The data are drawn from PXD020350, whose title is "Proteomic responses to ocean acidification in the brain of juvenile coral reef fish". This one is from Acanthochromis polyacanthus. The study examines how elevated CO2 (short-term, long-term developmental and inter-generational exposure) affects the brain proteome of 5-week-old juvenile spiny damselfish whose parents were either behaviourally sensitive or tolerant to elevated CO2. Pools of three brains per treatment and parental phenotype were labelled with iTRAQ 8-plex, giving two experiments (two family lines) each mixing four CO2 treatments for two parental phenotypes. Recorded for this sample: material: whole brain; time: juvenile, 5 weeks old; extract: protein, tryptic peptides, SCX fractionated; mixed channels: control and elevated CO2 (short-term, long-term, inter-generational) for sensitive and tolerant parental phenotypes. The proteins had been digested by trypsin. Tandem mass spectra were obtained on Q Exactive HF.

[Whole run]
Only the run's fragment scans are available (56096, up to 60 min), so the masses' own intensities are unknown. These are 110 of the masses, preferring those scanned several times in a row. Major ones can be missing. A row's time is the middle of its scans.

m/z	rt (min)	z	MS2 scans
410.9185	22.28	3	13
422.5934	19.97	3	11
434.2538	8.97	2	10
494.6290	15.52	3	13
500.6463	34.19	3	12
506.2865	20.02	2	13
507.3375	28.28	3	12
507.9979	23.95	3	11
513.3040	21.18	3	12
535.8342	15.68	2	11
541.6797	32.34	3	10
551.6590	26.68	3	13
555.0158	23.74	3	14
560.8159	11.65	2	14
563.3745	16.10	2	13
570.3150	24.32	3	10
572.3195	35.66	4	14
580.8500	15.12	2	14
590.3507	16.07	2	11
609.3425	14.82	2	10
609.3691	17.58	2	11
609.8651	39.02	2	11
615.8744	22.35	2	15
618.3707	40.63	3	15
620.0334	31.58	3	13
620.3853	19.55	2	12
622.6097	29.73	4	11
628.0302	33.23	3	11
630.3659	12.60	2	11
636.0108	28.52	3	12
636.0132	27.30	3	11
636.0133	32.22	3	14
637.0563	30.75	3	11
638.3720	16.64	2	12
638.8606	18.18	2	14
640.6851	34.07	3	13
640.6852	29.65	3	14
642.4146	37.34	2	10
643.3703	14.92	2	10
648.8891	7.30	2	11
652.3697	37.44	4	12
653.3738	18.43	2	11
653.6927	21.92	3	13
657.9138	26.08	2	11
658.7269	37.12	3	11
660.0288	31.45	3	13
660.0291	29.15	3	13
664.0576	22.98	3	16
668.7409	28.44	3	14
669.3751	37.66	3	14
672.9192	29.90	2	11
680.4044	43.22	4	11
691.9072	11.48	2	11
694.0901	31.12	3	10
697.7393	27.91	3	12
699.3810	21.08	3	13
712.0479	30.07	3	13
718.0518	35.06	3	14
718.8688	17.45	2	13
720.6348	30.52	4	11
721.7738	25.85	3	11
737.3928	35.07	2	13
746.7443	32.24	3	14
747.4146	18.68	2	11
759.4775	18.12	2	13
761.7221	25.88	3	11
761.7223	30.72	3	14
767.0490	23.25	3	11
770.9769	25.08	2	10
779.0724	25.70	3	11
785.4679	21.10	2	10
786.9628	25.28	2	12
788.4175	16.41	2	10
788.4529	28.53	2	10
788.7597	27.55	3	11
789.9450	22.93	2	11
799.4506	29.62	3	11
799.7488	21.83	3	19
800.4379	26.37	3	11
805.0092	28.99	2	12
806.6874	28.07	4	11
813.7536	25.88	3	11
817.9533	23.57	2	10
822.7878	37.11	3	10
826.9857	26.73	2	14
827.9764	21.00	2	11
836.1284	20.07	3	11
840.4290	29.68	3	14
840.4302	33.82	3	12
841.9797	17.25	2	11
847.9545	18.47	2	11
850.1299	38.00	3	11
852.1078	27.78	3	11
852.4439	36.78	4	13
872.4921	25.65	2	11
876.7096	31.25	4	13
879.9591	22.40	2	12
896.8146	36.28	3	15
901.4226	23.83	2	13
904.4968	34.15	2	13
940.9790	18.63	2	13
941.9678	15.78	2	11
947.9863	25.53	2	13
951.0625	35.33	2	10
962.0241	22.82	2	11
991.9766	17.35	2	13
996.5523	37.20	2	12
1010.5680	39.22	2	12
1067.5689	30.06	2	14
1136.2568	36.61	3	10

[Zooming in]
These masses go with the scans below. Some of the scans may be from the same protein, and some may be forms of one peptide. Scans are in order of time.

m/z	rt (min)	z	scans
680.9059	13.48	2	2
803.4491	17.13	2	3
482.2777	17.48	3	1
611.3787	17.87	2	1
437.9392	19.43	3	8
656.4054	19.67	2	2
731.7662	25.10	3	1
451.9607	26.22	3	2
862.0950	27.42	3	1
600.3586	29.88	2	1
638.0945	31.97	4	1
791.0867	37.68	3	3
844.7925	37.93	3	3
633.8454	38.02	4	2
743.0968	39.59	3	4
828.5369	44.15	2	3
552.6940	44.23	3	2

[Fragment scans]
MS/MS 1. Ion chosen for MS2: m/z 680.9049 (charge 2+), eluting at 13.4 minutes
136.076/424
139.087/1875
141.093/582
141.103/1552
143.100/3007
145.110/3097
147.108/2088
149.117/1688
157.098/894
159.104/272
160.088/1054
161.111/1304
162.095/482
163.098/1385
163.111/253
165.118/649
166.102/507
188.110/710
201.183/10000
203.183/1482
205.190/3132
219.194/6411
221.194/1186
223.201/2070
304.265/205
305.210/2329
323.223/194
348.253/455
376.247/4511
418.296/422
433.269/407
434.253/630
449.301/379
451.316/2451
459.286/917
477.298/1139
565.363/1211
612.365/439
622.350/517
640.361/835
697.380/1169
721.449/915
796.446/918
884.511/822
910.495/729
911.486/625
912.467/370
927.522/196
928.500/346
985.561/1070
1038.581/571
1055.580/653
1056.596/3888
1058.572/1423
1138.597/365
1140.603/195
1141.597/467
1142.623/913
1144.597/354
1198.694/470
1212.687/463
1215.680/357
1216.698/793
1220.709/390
Possible sequences: {"[iTRAQ8plex]-ATYGVNK[iTRAQ8plex]": 0.99}
Protein: Heterogeneous nuclear ribonucleoprotein U (A0A3Q1FF33)
Marked peaks: 136.076 Y immonium | 305.210 whole tag | 348.253 a1 | 376.247 b1 | 434.253 y5-NH3++ | 449.301 a2 | 451.316 y1 | 459.286 b2-H2O | 477.298 b2 | 565.363 y2 | 612.365 a3 | 622.350 b3-H2O | 640.361 b3 | 697.380 b4 | 721.449 y4 | 796.446 b5 | 884.511 y5 | 910.495 b6 | 985.561 y6

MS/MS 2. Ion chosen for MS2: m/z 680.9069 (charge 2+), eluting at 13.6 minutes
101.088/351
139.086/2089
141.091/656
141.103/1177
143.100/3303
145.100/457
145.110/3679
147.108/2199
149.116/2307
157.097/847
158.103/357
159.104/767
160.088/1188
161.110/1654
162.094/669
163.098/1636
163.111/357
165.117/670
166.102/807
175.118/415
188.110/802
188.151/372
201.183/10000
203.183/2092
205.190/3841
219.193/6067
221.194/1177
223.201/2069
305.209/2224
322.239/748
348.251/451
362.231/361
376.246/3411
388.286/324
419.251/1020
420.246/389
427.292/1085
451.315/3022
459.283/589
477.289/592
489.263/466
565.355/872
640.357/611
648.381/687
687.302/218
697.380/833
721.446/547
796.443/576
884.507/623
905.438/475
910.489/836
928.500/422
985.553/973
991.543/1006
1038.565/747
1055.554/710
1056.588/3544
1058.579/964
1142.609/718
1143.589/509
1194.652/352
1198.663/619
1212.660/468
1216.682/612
The same precursor as scan 1 and at about the same time. Shared peaks include scan 1's b4, b5, b6, y1, y2, y4, y5 and y6.
Possible sequences: {"[iTRAQ8plex]-ATYGVNK[iTRAQ8plex]": 0.99}
Protein: Heterogeneous nuclear ribonucleoprotein U (A0A3Q1FF33)
Marked peaks: 305.209 whole tag | 348.251 a1 | 376.246 b1 | 451.315 y1 | 459.283 b2-H2O | 477.289 b2 | 565.355 y2 | 640.357 b3 | 697.380 b4 | 721.446 y4 | 796.443 b5 | 884.507 y5 | 910.489 b6 | 985.553 y6

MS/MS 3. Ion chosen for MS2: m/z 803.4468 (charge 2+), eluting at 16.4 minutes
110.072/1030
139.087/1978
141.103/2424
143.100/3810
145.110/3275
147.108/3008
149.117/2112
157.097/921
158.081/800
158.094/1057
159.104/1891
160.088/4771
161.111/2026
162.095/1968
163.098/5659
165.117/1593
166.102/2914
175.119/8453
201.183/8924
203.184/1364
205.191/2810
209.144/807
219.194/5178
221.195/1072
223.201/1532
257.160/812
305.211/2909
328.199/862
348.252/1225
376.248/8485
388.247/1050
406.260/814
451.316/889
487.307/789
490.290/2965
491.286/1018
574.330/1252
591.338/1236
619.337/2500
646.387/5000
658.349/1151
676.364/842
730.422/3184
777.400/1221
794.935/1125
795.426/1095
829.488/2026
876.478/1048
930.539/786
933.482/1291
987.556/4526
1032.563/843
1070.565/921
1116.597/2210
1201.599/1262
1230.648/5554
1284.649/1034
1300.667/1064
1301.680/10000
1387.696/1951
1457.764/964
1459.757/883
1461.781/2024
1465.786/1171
Possible sequences: {"[iTRAQ8plex]-ANEGTVGVSAAAVR": 0.99}
Protein: Alkaline phosphatase (A0A3Q1FBQ8)
Marked peaks: 158.094 y1-NH3 | 175.119 y1 | 257.160 y2-NH3 | 305.211 whole tag | 328.199 y3-NH3 | 348.252 a1 | 376.248 b1 | 487.307 y5 | 490.290 b2 | 574.330 y6 | 591.338 a3 | 619.337 b3 | 658.349 b4-H2O | 676.364 b4 | 730.422 y8 | 777.400 b5 | 794.935 precursor-NH3++ | 829.488 y9 | 876.478 b6 | 930.539 y10 | 933.482 b7 | 987.556 y11 | 1032.563 b8 | 1116.597 y12 | 1230.648 y13

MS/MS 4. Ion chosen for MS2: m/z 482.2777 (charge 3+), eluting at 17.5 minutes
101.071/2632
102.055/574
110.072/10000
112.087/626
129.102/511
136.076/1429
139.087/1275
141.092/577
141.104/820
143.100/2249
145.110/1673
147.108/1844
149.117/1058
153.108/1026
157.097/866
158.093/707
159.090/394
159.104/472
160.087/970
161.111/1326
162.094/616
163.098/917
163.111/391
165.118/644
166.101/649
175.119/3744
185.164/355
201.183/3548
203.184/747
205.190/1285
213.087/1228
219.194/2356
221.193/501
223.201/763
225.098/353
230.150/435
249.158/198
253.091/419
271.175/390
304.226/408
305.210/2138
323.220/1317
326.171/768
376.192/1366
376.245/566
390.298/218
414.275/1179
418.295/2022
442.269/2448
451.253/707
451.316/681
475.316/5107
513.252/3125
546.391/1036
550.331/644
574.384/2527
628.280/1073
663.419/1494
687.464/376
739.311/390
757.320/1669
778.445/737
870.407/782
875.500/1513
Possible sequences: {"[iTRAQ8plex]-HQPDLVYLR": 0.99}
Protein: Anion exchange protein (A0A3Q1F0I9)
Marked peaks: 101.071 Q immonium | 110.072 H immonium | 112.087 R-NH3 immonium | 136.076 Y immonium | 158.093 y1-NH3 | 175.119 y1 | 271.175 y2-NH3 | 305.210 whole tag | 326.171 PDL internal | 414.275 a1 | 442.269 b1 | 550.331 y4 | 663.419 y5 | 778.445 y6 | 875.500 y7
Looks chimeric with: [iTRAQ8plex]-LGVIEDHSNR (3+, m/z 481.93): 376.192 y3 | 475.316 b2 | 513.252 y4 | 574.384 b3 | 628.280 y5 | 757.320 y6 | 870.407 y7

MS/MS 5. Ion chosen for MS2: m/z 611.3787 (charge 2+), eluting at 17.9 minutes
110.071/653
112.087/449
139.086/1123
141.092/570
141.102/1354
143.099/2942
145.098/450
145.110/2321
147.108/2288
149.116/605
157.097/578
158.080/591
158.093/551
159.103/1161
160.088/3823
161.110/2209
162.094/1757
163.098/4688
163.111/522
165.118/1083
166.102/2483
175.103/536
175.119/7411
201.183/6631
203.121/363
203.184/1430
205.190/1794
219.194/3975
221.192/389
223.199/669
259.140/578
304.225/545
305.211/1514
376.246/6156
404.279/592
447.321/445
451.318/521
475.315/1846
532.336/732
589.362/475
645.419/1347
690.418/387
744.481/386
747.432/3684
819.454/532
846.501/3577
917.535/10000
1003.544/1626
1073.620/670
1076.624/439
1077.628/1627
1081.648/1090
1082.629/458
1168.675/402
Possible sequences: {"[iTRAQ8plex]-AVGIVTTTR": 0.99}
Protein: Alkaline phosphatase (A0A3Q1FBQ8)
Marked peaks: 112.087 R-NH3 immonium | 158.093 y1-NH3 | 175.119 y1 | 259.140 y2-NH3 | 305.211 whole tag | 376.246 b1 | 447.321 a2 | 475.315 b2 | 532.336 b3 | 645.419 b4 | 690.418 y6 | 744.481 b5 | 747.432 y7 | 846.501 y8

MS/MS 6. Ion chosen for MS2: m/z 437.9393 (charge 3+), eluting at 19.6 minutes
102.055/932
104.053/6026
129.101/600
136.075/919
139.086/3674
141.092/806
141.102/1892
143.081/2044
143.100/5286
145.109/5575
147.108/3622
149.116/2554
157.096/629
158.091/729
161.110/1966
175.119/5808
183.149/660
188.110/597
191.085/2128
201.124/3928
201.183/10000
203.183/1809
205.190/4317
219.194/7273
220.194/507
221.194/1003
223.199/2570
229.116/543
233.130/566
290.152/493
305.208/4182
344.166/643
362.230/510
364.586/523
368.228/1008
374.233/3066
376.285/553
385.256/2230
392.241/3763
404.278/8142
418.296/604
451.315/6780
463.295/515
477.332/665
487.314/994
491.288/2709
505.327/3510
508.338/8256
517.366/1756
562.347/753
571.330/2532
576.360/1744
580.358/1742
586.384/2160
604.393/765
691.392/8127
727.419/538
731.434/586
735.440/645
Possible sequences: {"[iTRAQ8plex]-SLADIGK[iTRAQ8plex]": 0.65, "[iTRAQ8plex]-SIADIGK[iTRAQ8plex]": 0.35}
Protein: Anion exchange protein (A0A3Q1F0I9)
Marked peaks (first sequence): 305.208 whole tag | 392.241 b1 | 451.315 y1 | 477.332 a2 | 487.314 b2-H2O | 505.327 b2 | 508.338 y2 | 576.360 b3 | 604.393 y3-NH3 | 691.392 b4

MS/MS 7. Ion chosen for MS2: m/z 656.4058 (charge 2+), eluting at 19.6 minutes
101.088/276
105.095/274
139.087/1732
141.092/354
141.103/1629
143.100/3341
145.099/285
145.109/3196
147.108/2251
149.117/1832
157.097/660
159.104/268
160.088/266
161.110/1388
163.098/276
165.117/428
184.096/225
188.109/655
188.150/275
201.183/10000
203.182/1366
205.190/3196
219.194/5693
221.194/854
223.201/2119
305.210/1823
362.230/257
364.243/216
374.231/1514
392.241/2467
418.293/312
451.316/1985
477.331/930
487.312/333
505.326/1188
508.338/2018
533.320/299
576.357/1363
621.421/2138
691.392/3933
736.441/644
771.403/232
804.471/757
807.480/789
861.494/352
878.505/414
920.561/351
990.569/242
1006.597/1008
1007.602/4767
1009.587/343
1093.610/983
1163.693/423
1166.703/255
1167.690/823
Possible sequences: {"[iTRAQ8plex]-SLADIGK[iTRAQ8plex]": 0.65, "[iTRAQ8plex]-SIADIGK[iTRAQ8plex]": 0.35}
Protein: Anion exchange protein (A0A3Q1F0I9)
Marked peaks (first sequence): 305.210 whole tag | 364.243 a1 | 392.241 b1 | 451.316 y1 | 477.331 a2 | 487.312 b2-H2O | 505.326 b2 | 508.338 y2 | 576.357 b3 | 621.421 y3 | 691.392 b4 | 736.441 y4 | 804.471 b5 | 807.480 y5 | 861.494 b6 | 920.561 y6

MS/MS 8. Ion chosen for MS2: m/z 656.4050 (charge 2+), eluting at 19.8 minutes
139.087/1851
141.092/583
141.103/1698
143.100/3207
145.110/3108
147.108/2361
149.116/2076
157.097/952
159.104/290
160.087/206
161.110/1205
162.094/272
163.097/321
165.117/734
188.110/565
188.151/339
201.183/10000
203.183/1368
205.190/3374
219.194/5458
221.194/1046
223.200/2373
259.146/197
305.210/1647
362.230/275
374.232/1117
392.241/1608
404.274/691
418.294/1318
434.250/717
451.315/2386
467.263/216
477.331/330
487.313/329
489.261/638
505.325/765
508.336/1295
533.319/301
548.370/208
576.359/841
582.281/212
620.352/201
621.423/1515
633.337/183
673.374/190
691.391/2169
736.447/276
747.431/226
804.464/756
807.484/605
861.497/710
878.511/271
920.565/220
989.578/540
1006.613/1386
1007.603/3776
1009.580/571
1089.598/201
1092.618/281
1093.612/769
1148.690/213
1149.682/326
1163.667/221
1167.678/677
Possible sequences: {"[iTRAQ8plex]-SLADIGK[iTRAQ8plex]": 0.65, "[iTRAQ8plex]-SIADIGK[iTRAQ8plex]": 0.35}
Protein: Anion exchange protein (A0A3Q1F0I9)
Marked peaks (first sequence): 305.210 whole tag | 392.241 b1 | 451.315 y1 | 477.331 a2 | 487.313 b2-H2O | 505.325 b2 | 508.336 y2 | 548.370 a3 | 576.359 b3 | 621.423 y3 | 673.374 b4-H2O | 691.391 b4 | 736.447 y4 | 804.464 b5 | 807.484 y5 | 861.497 b6 | 920.565 y6

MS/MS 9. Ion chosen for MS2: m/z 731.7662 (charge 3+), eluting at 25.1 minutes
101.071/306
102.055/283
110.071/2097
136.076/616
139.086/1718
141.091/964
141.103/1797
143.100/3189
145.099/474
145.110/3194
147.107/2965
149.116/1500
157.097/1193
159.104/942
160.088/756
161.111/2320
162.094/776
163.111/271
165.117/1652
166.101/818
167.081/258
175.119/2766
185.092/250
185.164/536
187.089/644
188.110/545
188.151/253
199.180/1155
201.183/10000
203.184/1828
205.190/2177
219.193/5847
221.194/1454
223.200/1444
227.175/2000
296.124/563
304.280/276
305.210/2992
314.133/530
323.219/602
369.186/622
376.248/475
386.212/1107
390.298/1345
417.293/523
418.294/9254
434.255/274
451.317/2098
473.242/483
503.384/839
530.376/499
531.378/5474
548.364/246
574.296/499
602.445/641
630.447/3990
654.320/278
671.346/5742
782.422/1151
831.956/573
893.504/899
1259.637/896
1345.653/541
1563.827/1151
Possible sequences: {"[iTRAQ8plex]-LIVPSEFK[iTRAQ8plex]PTSPNR": 0.99}
Protein: Anion exchange protein (A0A3Q1F0I9)
Marked peaks: 102.055 E immonium | 175.119 y1 | 296.124 PSE-H2O internal | 305.210 whole tag | 314.133 PSE internal | 369.186 y3-NH3 | 386.212 y3 | 390.298 a1 | 418.294 b1 | 473.242 y4 | 503.384 a2 | 531.378 b2 | 574.296 y5 | 602.445 a3 | 630.447 b3 | 654.320 y6-NH3 | 671.346 y6 | 782.422 y11++ | 831.956 y12++ | 893.504 PSEFK[iTRAQ8plex] internal | 1563.827 y11

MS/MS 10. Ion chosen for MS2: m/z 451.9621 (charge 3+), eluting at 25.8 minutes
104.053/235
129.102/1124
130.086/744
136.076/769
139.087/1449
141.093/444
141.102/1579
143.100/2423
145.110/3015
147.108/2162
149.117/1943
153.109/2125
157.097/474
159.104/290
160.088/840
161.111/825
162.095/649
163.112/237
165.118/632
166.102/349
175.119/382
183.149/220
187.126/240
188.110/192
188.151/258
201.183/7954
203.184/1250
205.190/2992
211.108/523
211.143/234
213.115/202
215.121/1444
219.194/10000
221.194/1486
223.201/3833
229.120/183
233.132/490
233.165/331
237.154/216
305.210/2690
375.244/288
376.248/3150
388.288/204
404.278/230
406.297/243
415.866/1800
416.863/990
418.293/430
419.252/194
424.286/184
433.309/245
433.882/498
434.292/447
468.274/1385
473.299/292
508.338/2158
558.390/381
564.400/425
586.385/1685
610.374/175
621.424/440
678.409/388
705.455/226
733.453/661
Possible sequences: {"[iTRAQ8plex]-APLFLGK[iTRAQ8plex]": 0.90}
Protein: Heterogeneous nuclear ribonucleoprotein U (A0A3Q1FF33)
Marked peaks: 305.210 whole tag | 376.248 b1 | 433.309 y1-H2O | 434.292 y1-NH3 | 473.299 b2 | 508.338 y2 | 558.390 a3 | 586.385 b3 | 621.424 y3 | 705.455 a4 | 733.453 b4

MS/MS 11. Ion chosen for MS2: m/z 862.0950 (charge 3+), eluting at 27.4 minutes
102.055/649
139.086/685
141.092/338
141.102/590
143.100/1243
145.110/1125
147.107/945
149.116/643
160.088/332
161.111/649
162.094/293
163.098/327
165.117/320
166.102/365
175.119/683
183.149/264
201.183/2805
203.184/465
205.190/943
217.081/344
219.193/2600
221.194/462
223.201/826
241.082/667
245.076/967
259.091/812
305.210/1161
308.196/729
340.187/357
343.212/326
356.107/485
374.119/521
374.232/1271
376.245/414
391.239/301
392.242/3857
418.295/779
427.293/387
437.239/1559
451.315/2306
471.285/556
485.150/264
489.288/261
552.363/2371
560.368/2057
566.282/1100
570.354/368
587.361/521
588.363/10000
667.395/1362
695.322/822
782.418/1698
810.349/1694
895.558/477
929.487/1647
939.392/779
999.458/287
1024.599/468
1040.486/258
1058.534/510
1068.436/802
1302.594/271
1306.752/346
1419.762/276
Possible sequences: {"[iTRAQ8plex]-SPVPPLEEEDEEFDDTK[iTRAQ8plex]": 0.99}
Protein: Heterogeneous nuclear ribonucleoprotein U (A0A3Q1FF33)
Marked peaks: 102.055 E immonium | 217.081 DT internal | 241.082 EE-H2O internal | 245.076 ED internal | 259.091 EE internal | 305.210 whole tag | 308.196 PPL internal | 340.187 PLE internal | 356.107 EED-H2O internal | 374.119 EED internal | 392.242 b1 | 437.239 PPLE internal | 451.315 y1 | 471.285 b2-H2O | 489.288 b2 | 552.363 y2 | 560.368 a3 | 566.282 PPLEE internal | 570.354 b3-H2O | 588.363 b3 | 667.395 y3 | 695.322 PPLEEE internal | 782.418 y4 | 895.558 b6 | 929.487 y5 | 1024.599 b7 | 1058.534 y6 | 1302.594 y8

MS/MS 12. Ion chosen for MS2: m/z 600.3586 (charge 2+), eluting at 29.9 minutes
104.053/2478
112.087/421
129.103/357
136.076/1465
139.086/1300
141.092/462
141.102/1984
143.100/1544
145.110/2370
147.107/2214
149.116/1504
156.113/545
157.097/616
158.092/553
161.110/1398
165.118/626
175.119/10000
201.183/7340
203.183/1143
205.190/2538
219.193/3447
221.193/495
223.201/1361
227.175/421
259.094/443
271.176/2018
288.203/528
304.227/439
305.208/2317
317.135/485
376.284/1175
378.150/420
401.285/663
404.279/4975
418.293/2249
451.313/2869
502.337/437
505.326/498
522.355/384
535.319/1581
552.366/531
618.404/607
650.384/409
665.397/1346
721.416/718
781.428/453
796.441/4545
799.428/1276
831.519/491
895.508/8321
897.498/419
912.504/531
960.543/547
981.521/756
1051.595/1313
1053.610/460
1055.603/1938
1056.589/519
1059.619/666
Possible sequences: {"[iTRAQ8plex]-VMYTLLR": 0.99}
Protein: Anion exchange protein (A0A3Q1F0I9)
Marked peaks: 104.053 M immonium | 112.087 R-NH3 immonium | 136.076 Y immonium | 158.092 y1-NH3 | 175.119 y1 | 271.176 y2-NH3 | 288.203 y2 | 376.284 a1 | 401.285 y3 | 404.279 b1 | 502.337 y4 | 535.319 b2 | 665.397 y5 | 781.428 b4-H2O | 796.441 y6 | 799.428 b4 | 912.504 b5

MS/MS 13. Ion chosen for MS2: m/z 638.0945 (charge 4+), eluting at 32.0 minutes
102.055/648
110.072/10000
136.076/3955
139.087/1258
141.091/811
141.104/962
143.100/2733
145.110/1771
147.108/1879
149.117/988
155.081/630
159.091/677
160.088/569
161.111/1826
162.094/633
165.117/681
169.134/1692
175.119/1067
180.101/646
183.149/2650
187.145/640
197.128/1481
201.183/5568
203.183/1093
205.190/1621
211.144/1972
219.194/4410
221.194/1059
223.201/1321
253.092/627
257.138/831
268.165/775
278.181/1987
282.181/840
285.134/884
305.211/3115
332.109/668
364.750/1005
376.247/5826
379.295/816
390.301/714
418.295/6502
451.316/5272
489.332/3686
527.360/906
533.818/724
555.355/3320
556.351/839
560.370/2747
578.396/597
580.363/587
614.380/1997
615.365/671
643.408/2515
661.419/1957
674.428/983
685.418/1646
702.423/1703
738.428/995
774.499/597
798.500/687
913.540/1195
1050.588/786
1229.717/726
Possible sequences: {"[iTRAQ8plex]-AIATLM[Oxidation]SDEVFHDIAYK[iTRAQ8plex] via the M+1 peak": 0.99}
Protein: Anion exchange protein (A0A3Q1F0I9)
Marked peaks: 102.055 E immonium | 110.072 H immonium | 136.076 Y immonium | 305.211 whole tag | 332.109 SDE internal | 376.247 b1 | 451.316 y1 | 489.332 b2 | 560.370 b3 | 614.380 y2 | 643.408 b4-H2O | 661.419 b4 | 685.418 y3 | 774.499 b5 | 798.500 y4 | 1050.588 y6

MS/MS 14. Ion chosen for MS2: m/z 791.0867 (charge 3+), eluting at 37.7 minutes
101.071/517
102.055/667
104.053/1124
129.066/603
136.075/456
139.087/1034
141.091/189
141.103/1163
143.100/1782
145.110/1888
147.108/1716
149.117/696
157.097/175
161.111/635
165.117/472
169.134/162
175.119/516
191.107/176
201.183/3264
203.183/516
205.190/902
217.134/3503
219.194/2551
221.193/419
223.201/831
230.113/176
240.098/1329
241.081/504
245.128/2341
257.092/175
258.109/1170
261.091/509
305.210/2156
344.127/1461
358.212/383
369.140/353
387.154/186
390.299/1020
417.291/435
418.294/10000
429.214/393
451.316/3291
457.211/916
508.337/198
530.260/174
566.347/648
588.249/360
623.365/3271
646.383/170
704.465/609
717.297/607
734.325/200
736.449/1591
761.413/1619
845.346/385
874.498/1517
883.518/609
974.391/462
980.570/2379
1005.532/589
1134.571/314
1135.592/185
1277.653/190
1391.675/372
Possible sequences: {"[iTRAQ8plex]-IPMDLMEQEPFLGDK[iTRAQ8plex]": 0.99}
Protein: Anion exchange protein (A0A3Q1F0I9)
Marked peaks: 101.071 Q immonium | 102.055 E immonium | 104.053 M immonium | 230.113 EQ-CO internal | 240.098 EQ-H2O internal | 245.128 LM internal | 258.109 EQ internal | 261.091 ME internal | 305.210 whole tag | 344.127 PMD internal | 358.212 PFL internal | 390.299 a1 | 418.294 b1 | 451.316 y1 | 457.211 PMDL internal | 530.260 PFLGD internal | 566.347 y2 | 588.249 PMDLM internal | 623.365 y3 | 646.383 b3 | 717.297 PMDLME internal | 736.449 y4 | 761.413 b4 | 874.498 b5 | 883.518 y5 | 980.570 y6 | 1005.532 b6 | 1134.571 b7 | 1391.675 b9

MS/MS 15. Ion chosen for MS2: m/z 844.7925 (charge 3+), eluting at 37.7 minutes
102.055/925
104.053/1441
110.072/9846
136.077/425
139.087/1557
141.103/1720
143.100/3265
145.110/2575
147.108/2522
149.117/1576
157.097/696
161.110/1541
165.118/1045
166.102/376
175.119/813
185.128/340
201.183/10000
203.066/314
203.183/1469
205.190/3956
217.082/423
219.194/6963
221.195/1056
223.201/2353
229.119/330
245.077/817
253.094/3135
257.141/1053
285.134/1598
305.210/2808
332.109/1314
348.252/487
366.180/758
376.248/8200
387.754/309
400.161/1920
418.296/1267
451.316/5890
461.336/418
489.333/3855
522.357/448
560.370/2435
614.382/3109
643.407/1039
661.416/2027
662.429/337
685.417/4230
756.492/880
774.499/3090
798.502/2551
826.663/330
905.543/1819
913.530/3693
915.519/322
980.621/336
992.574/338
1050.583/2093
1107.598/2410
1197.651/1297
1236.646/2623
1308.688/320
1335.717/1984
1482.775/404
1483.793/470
Possible sequences: {"[iTRAQ8plex]-AIATLMSDEVFHDIAYK[iTRAQ8plex]": 0.99}
Protein: Anion exchange protein (A0A3Q1F0I9)
Marked peaks: 102.055 E immonium | 104.053 M immonium | 110.072 H immonium | 136.077 Y immonium | 185.128 IA internal | 203.066 SD internal | 217.082 DE-CO internal | 229.119 EV internal | 245.077 DE internal | 253.094 HD internal | 257.141 FH-CO internal | 285.134 FH internal | 305.210 whole tag | 332.109 SDE internal | 348.252 a1 | 376.248 b1 | 400.161 FHD internal | 451.316 y1 | 461.336 a2 | 489.333 b2 | 560.370 b3 | 614.382 y2 | 643.407 b4-H2O | 661.416 b4 | 685.417 y3 | 756.492 b5-H2O | 774.499 b5 | 798.502 y4 | 905.543 b6 | 913.530 y5 | 992.574 b7 | 1050.583 y6 | 1107.598 b8 | 1197.651 y7 | 1236.646 b9 | 1335.717 b10 | 1482.775 b11

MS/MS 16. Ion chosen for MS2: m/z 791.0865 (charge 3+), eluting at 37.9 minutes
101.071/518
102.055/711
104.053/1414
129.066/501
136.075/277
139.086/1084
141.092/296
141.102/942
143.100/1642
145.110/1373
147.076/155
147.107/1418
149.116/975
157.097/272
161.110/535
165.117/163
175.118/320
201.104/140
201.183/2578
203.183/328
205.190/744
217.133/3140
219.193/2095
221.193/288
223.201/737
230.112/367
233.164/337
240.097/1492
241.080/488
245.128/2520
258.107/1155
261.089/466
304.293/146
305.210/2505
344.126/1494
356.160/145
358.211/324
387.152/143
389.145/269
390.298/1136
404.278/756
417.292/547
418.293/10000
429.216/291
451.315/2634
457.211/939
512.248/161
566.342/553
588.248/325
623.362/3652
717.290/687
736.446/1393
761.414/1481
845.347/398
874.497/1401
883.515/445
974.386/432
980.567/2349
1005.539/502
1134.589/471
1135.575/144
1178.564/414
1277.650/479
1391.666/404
Same precursor as scan 14 and at about the same time. The peaks in common include scan 14's b6, b9, y1, y2, y3, y4, y5 and y6.
Possible sequences: {"[iTRAQ8plex]-IPMDLMEQEPFLGDK[iTRAQ8plex]": 0.99}
Protein: Anion exchange protein (A0A3Q1F0I9)
Marked peaks: 101.071 Q immonium | 102.055 E immonium | 104.053 M immonium | 217.133 PF-CO internal | 230.112 EQ-CO internal | 240.097 EQ-H2O internal | 245.128 PF internal | 258.107 EQ internal | 261.089 ME internal | 305.210 whole tag | 344.126 PMD internal | 358.211 PFL internal | 389.145 MEQ internal | 390.298 a1 | 418.293 b1 | 451.315 y1 | 457.211 PMDL internal | 566.342 y2 | 588.248 PMDLM internal | 623.362 y3 | 717.290 PMDLME internal | 736.446 y4 | 761.414 b4 | 874.497 b5 | 883.515 y5 | 980.567 y6 | 1005.539 b6 | 1391.666 b9

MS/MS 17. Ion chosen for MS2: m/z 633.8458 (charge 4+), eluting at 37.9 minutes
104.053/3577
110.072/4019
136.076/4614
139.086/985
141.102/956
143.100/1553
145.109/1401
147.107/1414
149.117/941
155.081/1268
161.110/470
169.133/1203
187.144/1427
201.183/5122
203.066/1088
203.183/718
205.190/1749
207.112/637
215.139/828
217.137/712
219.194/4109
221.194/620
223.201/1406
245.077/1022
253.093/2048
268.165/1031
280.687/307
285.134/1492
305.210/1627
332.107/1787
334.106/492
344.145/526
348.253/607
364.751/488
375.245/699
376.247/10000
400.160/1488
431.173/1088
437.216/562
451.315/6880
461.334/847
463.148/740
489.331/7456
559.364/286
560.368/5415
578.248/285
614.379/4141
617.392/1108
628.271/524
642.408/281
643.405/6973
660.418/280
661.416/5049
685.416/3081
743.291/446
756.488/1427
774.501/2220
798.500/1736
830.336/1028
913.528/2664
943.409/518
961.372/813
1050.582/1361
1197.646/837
Same neutral mass as scan 15, at another charge and at about the same time. Shared peaks include that scan's b5, y1, y2, y3, y4, y5, y6 and y7.
Possible sequences: {"[iTRAQ8plex]-AIATLMSDEVFHDIAYK[iTRAQ8plex]": 0.99}
Protein: Anion exchange protein (A0A3Q1F0I9)
Marked peaks: 104.053 M immonium | 110.072 H immonium | 136.076 Y immonium | 187.144 TL-CO internal | 203.066 SD internal | 215.139 TL internal | 245.077 DE internal | 253.093 HD internal | 285.134 FH internal | 305.210 whole tag | 332.107 SDE internal | 334.106 MSD internal | 344.145 DEV internal | 348.253 a1 | 376.247 b1 | 400.160 FHD internal | 431.173 SDEV internal | 451.315 y1 | 461.334 a2 | 463.148 MSDE internal | 489.331 b2 | 560.368 b3 | 614.379 y2 | 643.405 b4-H2O | 661.416 b4 | 685.416 y3 | 756.488 b5-H2O | 774.501 b5 | 798.500 y4 | 913.528 y5 | 1050.582 y6 | 1197.646 y7

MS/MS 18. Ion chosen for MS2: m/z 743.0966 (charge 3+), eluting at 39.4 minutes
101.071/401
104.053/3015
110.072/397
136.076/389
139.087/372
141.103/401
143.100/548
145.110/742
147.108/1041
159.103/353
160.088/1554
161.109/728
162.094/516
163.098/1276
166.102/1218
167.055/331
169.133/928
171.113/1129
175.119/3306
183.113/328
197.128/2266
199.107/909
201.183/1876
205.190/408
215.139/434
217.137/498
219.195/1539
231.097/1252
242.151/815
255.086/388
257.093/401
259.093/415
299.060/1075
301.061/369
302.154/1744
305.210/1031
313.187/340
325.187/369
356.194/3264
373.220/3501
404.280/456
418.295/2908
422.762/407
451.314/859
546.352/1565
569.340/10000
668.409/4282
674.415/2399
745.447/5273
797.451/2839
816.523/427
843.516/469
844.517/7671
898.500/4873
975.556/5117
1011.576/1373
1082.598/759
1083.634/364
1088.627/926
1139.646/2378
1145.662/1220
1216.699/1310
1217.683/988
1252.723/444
Possible sequences: {"[iTRAQ8plex]-LQQAVMLGALTEVPVPTR": 0.99}
Protein: Anion exchange protein (A0A3Q1F0I9)
Marked peaks: 101.071 Q immonium | 104.053 M immonium | 169.133 VP-CO internal | 171.113 AV internal | 175.119 y1 | 197.128 VP internal | 199.107 PT internal | 215.139 LT internal | 231.097 TE internal | 242.151 LGA internal | 302.154 AVM internal | 305.210 whole tag | 356.194 y3-NH3 | 373.220 y3 | 418.295 b1 | 546.352 b2 | 569.340 y5 | 668.409 y6 | 674.415 b3 | 745.447 b4 | 797.451 y7 | 816.523 a5 | 844.517 b5 | 898.500 y8 | 975.556 b6 | 1011.576 y9 | 1088.627 b7 | 1139.646 y11 | 1145.662 b8 | 1216.699 b9 | 1252.723 y12

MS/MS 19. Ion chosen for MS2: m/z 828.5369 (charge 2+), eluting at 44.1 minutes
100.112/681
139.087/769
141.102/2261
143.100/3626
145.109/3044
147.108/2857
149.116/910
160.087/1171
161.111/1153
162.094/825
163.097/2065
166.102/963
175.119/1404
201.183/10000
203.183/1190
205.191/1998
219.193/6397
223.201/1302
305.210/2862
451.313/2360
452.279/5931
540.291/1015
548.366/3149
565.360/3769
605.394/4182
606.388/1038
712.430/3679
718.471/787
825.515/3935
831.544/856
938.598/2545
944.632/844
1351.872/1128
Possible sequences: {"[iTRAQ8plex]-FLFILLGPK[iTRAQ8plex]": 0.99}
Protein: Anion exchange protein (A0A3Q1F0I9)
Marked peaks: 305.210 whole tag | 451.313 y1 | 452.279 b1 | 548.366 y2 | 565.360 b2 | 605.394 y3 | 712.430 b3 | 718.471 y4 | 825.515 b4 | 831.544 y5 | 938.598 b5 | 944.632 y6

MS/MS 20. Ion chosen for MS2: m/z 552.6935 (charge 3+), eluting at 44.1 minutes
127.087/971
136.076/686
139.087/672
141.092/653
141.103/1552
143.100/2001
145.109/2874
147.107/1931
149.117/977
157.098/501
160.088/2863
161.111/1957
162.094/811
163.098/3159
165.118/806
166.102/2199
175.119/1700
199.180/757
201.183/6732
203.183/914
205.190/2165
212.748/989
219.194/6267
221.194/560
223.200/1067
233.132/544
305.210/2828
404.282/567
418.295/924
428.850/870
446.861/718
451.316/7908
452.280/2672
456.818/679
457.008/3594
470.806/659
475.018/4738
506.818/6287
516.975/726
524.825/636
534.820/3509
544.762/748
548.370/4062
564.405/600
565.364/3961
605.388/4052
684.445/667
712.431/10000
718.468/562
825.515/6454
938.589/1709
The same neutral mass as scan 19, at another charge and at about the same time. Recurring here: that scan's b2, b3, b4, b5, y1, y2, y3 and y4.
Possible sequences: {"[iTRAQ8plex]-FLFILLGPK[iTRAQ8plex]": 0.99}
Protein: Anion exchange protein (A0A3Q1F0I9)
Marked peaks: 305.210 whole tag | 451.316 y1 | 452.280 b1 | 548.370 y2 | 565.364 b2 | 605.388 y3 | 712.431 b3 | 718.468 y4 | 825.515 b4 | 938.589 b5

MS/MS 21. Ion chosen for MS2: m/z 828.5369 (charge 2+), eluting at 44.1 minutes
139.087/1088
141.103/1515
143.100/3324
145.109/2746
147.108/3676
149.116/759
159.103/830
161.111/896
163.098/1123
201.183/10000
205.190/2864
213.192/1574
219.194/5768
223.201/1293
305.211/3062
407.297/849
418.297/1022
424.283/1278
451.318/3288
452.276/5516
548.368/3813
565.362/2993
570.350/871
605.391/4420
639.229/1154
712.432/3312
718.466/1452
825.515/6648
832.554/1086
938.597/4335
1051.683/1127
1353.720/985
The same precursor as scan 19 and at about the same time. The peaks in common include that scan's b2, b3, b4, b5, y1, y2, y3 and y4.
Possible sequences: {"[iTRAQ8plex]-FLFILLGPK[iTRAQ8plex]": 0.99}
Protein: Anion exchange protein (A0A3Q1F0I9)
Marked peaks: 305.211 whole tag | 424.283 a1 | 451.318 y1 | 452.276 b1 | 548.368 y2 | 565.362 b2 | 605.391 y3 | 712.432 b3 | 718.466 y4 | 825.515 b4 | 938.597 b5 | 1051.683 b6

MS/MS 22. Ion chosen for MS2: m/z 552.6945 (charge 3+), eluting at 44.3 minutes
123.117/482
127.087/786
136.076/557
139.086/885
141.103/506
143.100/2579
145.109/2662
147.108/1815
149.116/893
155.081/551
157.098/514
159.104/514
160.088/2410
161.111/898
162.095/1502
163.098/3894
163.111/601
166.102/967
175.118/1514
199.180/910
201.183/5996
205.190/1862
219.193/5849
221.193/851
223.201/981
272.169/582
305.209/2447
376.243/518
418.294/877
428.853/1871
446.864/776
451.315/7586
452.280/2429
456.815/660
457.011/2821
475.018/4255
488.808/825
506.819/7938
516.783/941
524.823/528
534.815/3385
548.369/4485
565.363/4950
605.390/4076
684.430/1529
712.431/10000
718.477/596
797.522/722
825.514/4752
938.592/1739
The same neutral mass as scan 19, in a different charge state and at about the same time. The peaks in common include scan 19's b2, b3, b4, b5, y1, y2, y3 and y4.
Possible sequences: {"[iTRAQ8plex]-FLFILLGPK[iTRAQ8plex]": 0.99}
Protein: Anion exchange protein (A0A3Q1F0I9)
Marked peaks: 305.209 whole tag | 451.315 y1 | 452.280 b1 | 548.369 y2 | 565.363 b2 | 605.390 y3 | 684.430 a3 | 712.431 b3 | 718.477 y4 | 797.522 a4 | 825.514 b4 | 938.592 b5

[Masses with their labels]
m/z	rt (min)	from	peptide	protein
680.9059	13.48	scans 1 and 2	[iTRAQ8plex]-ATYGVNK[iTRAQ8plex]	Heterogeneous nuclear ribonucleoprotein U (A0A3Q1FF33)
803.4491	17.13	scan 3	[iTRAQ8plex]-ANEGTVGVSAAAVR	Alkaline phosphatase (A0A3Q1FBQ8)
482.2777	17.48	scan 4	[iTRAQ8plex]-HQPDLVYLR	Anion exchange protein (A0A3Q1F0I9)
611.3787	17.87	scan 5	[iTRAQ8plex]-AVGIVTTTR	Alkaline phosphatase (A0A3Q1FBQ8)
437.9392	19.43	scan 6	[iTRAQ8plex]-SLADIGK[iTRAQ8plex] (I or L uncertain)	Anion exchange protein (A0A3Q1F0I9)
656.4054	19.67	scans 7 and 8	[iTRAQ8plex]-SLADIGK[iTRAQ8plex] (I or L uncertain)	Anion exchange protein (A0A3Q1F0I9)
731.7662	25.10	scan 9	[iTRAQ8plex]-LIVPSEFK[iTRAQ8plex]PTSPNR	Anion exchange protein (A0A3Q1F0I9)
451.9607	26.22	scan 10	[iTRAQ8plex]-APLFLGK[iTRAQ8plex]	Heterogeneous nuclear ribonucleoprotein U (A0A3Q1FF33)
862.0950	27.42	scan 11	[iTRAQ8plex]-SPVPPLEEEDEEFDDTK[iTRAQ8plex]	Heterogeneous nuclear ribonucleoprotein U (A0A3Q1FF33)
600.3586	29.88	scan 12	[iTRAQ8plex]-VMYTLLR	Anion exchange protein (A0A3Q1F0I9)
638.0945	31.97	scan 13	[iTRAQ8plex]-AIATLM[Oxidation]SDEVFHDIAYK[iTRAQ8plex] via the M+1 peak	Anion exchange protein (A0A3Q1F0I9)
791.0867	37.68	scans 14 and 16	[iTRAQ8plex]-IPMDLMEQEPFLGDK[iTRAQ8plex]	Anion exchange protein (A0A3Q1F0I9)
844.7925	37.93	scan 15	[iTRAQ8plex]-AIATLMSDEVFHDIAYK[iTRAQ8plex]	Anion exchange protein (A0A3Q1F0I9)
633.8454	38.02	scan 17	[iTRAQ8plex]-AIATLMSDEVFHDIAYK[iTRAQ8plex]	Anion exchange protein (A0A3Q1F0I9)
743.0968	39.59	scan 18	[iTRAQ8plex]-LQQAVMLGALTEVPVPTR	Anion exchange protein (A0A3Q1F0I9)
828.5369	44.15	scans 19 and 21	[iTRAQ8plex]-FLFILLGPK[iTRAQ8plex]	Anion exchange protein (A0A3Q1F0I9)
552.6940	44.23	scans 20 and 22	[iTRAQ8plex]-FLFILLGPK[iTRAQ8plex]	Anion exchange protein (A0A3Q1F0I9)

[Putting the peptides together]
- Scans 1, 2, 10 and 11: 3 peptides of Heterogeneous nuclear ribonucleoprotein U (A0A3Q1FF33). These scans cover residues 182-198, 236-242 and 470-476 of its 794 residues.
- Scans 3 and 5: 2 peptides of Alkaline phosphatase (A0A3Q1FBQ8). These scans cover residues 143-156 and 180-188 of its 543 residues.
- Scans 4, 6, 7, 8, 9, 12, 13, 14, 15, 16, 17, 18, 19, 20, 21 and 22: 8 peptides of Anion exchange protein (A0A3Q1F0I9). These scans cover residues 208-214, 227-233, 300-326, 338-354, 746-759, 928-936 and 1038-1052 of its 1069 residues.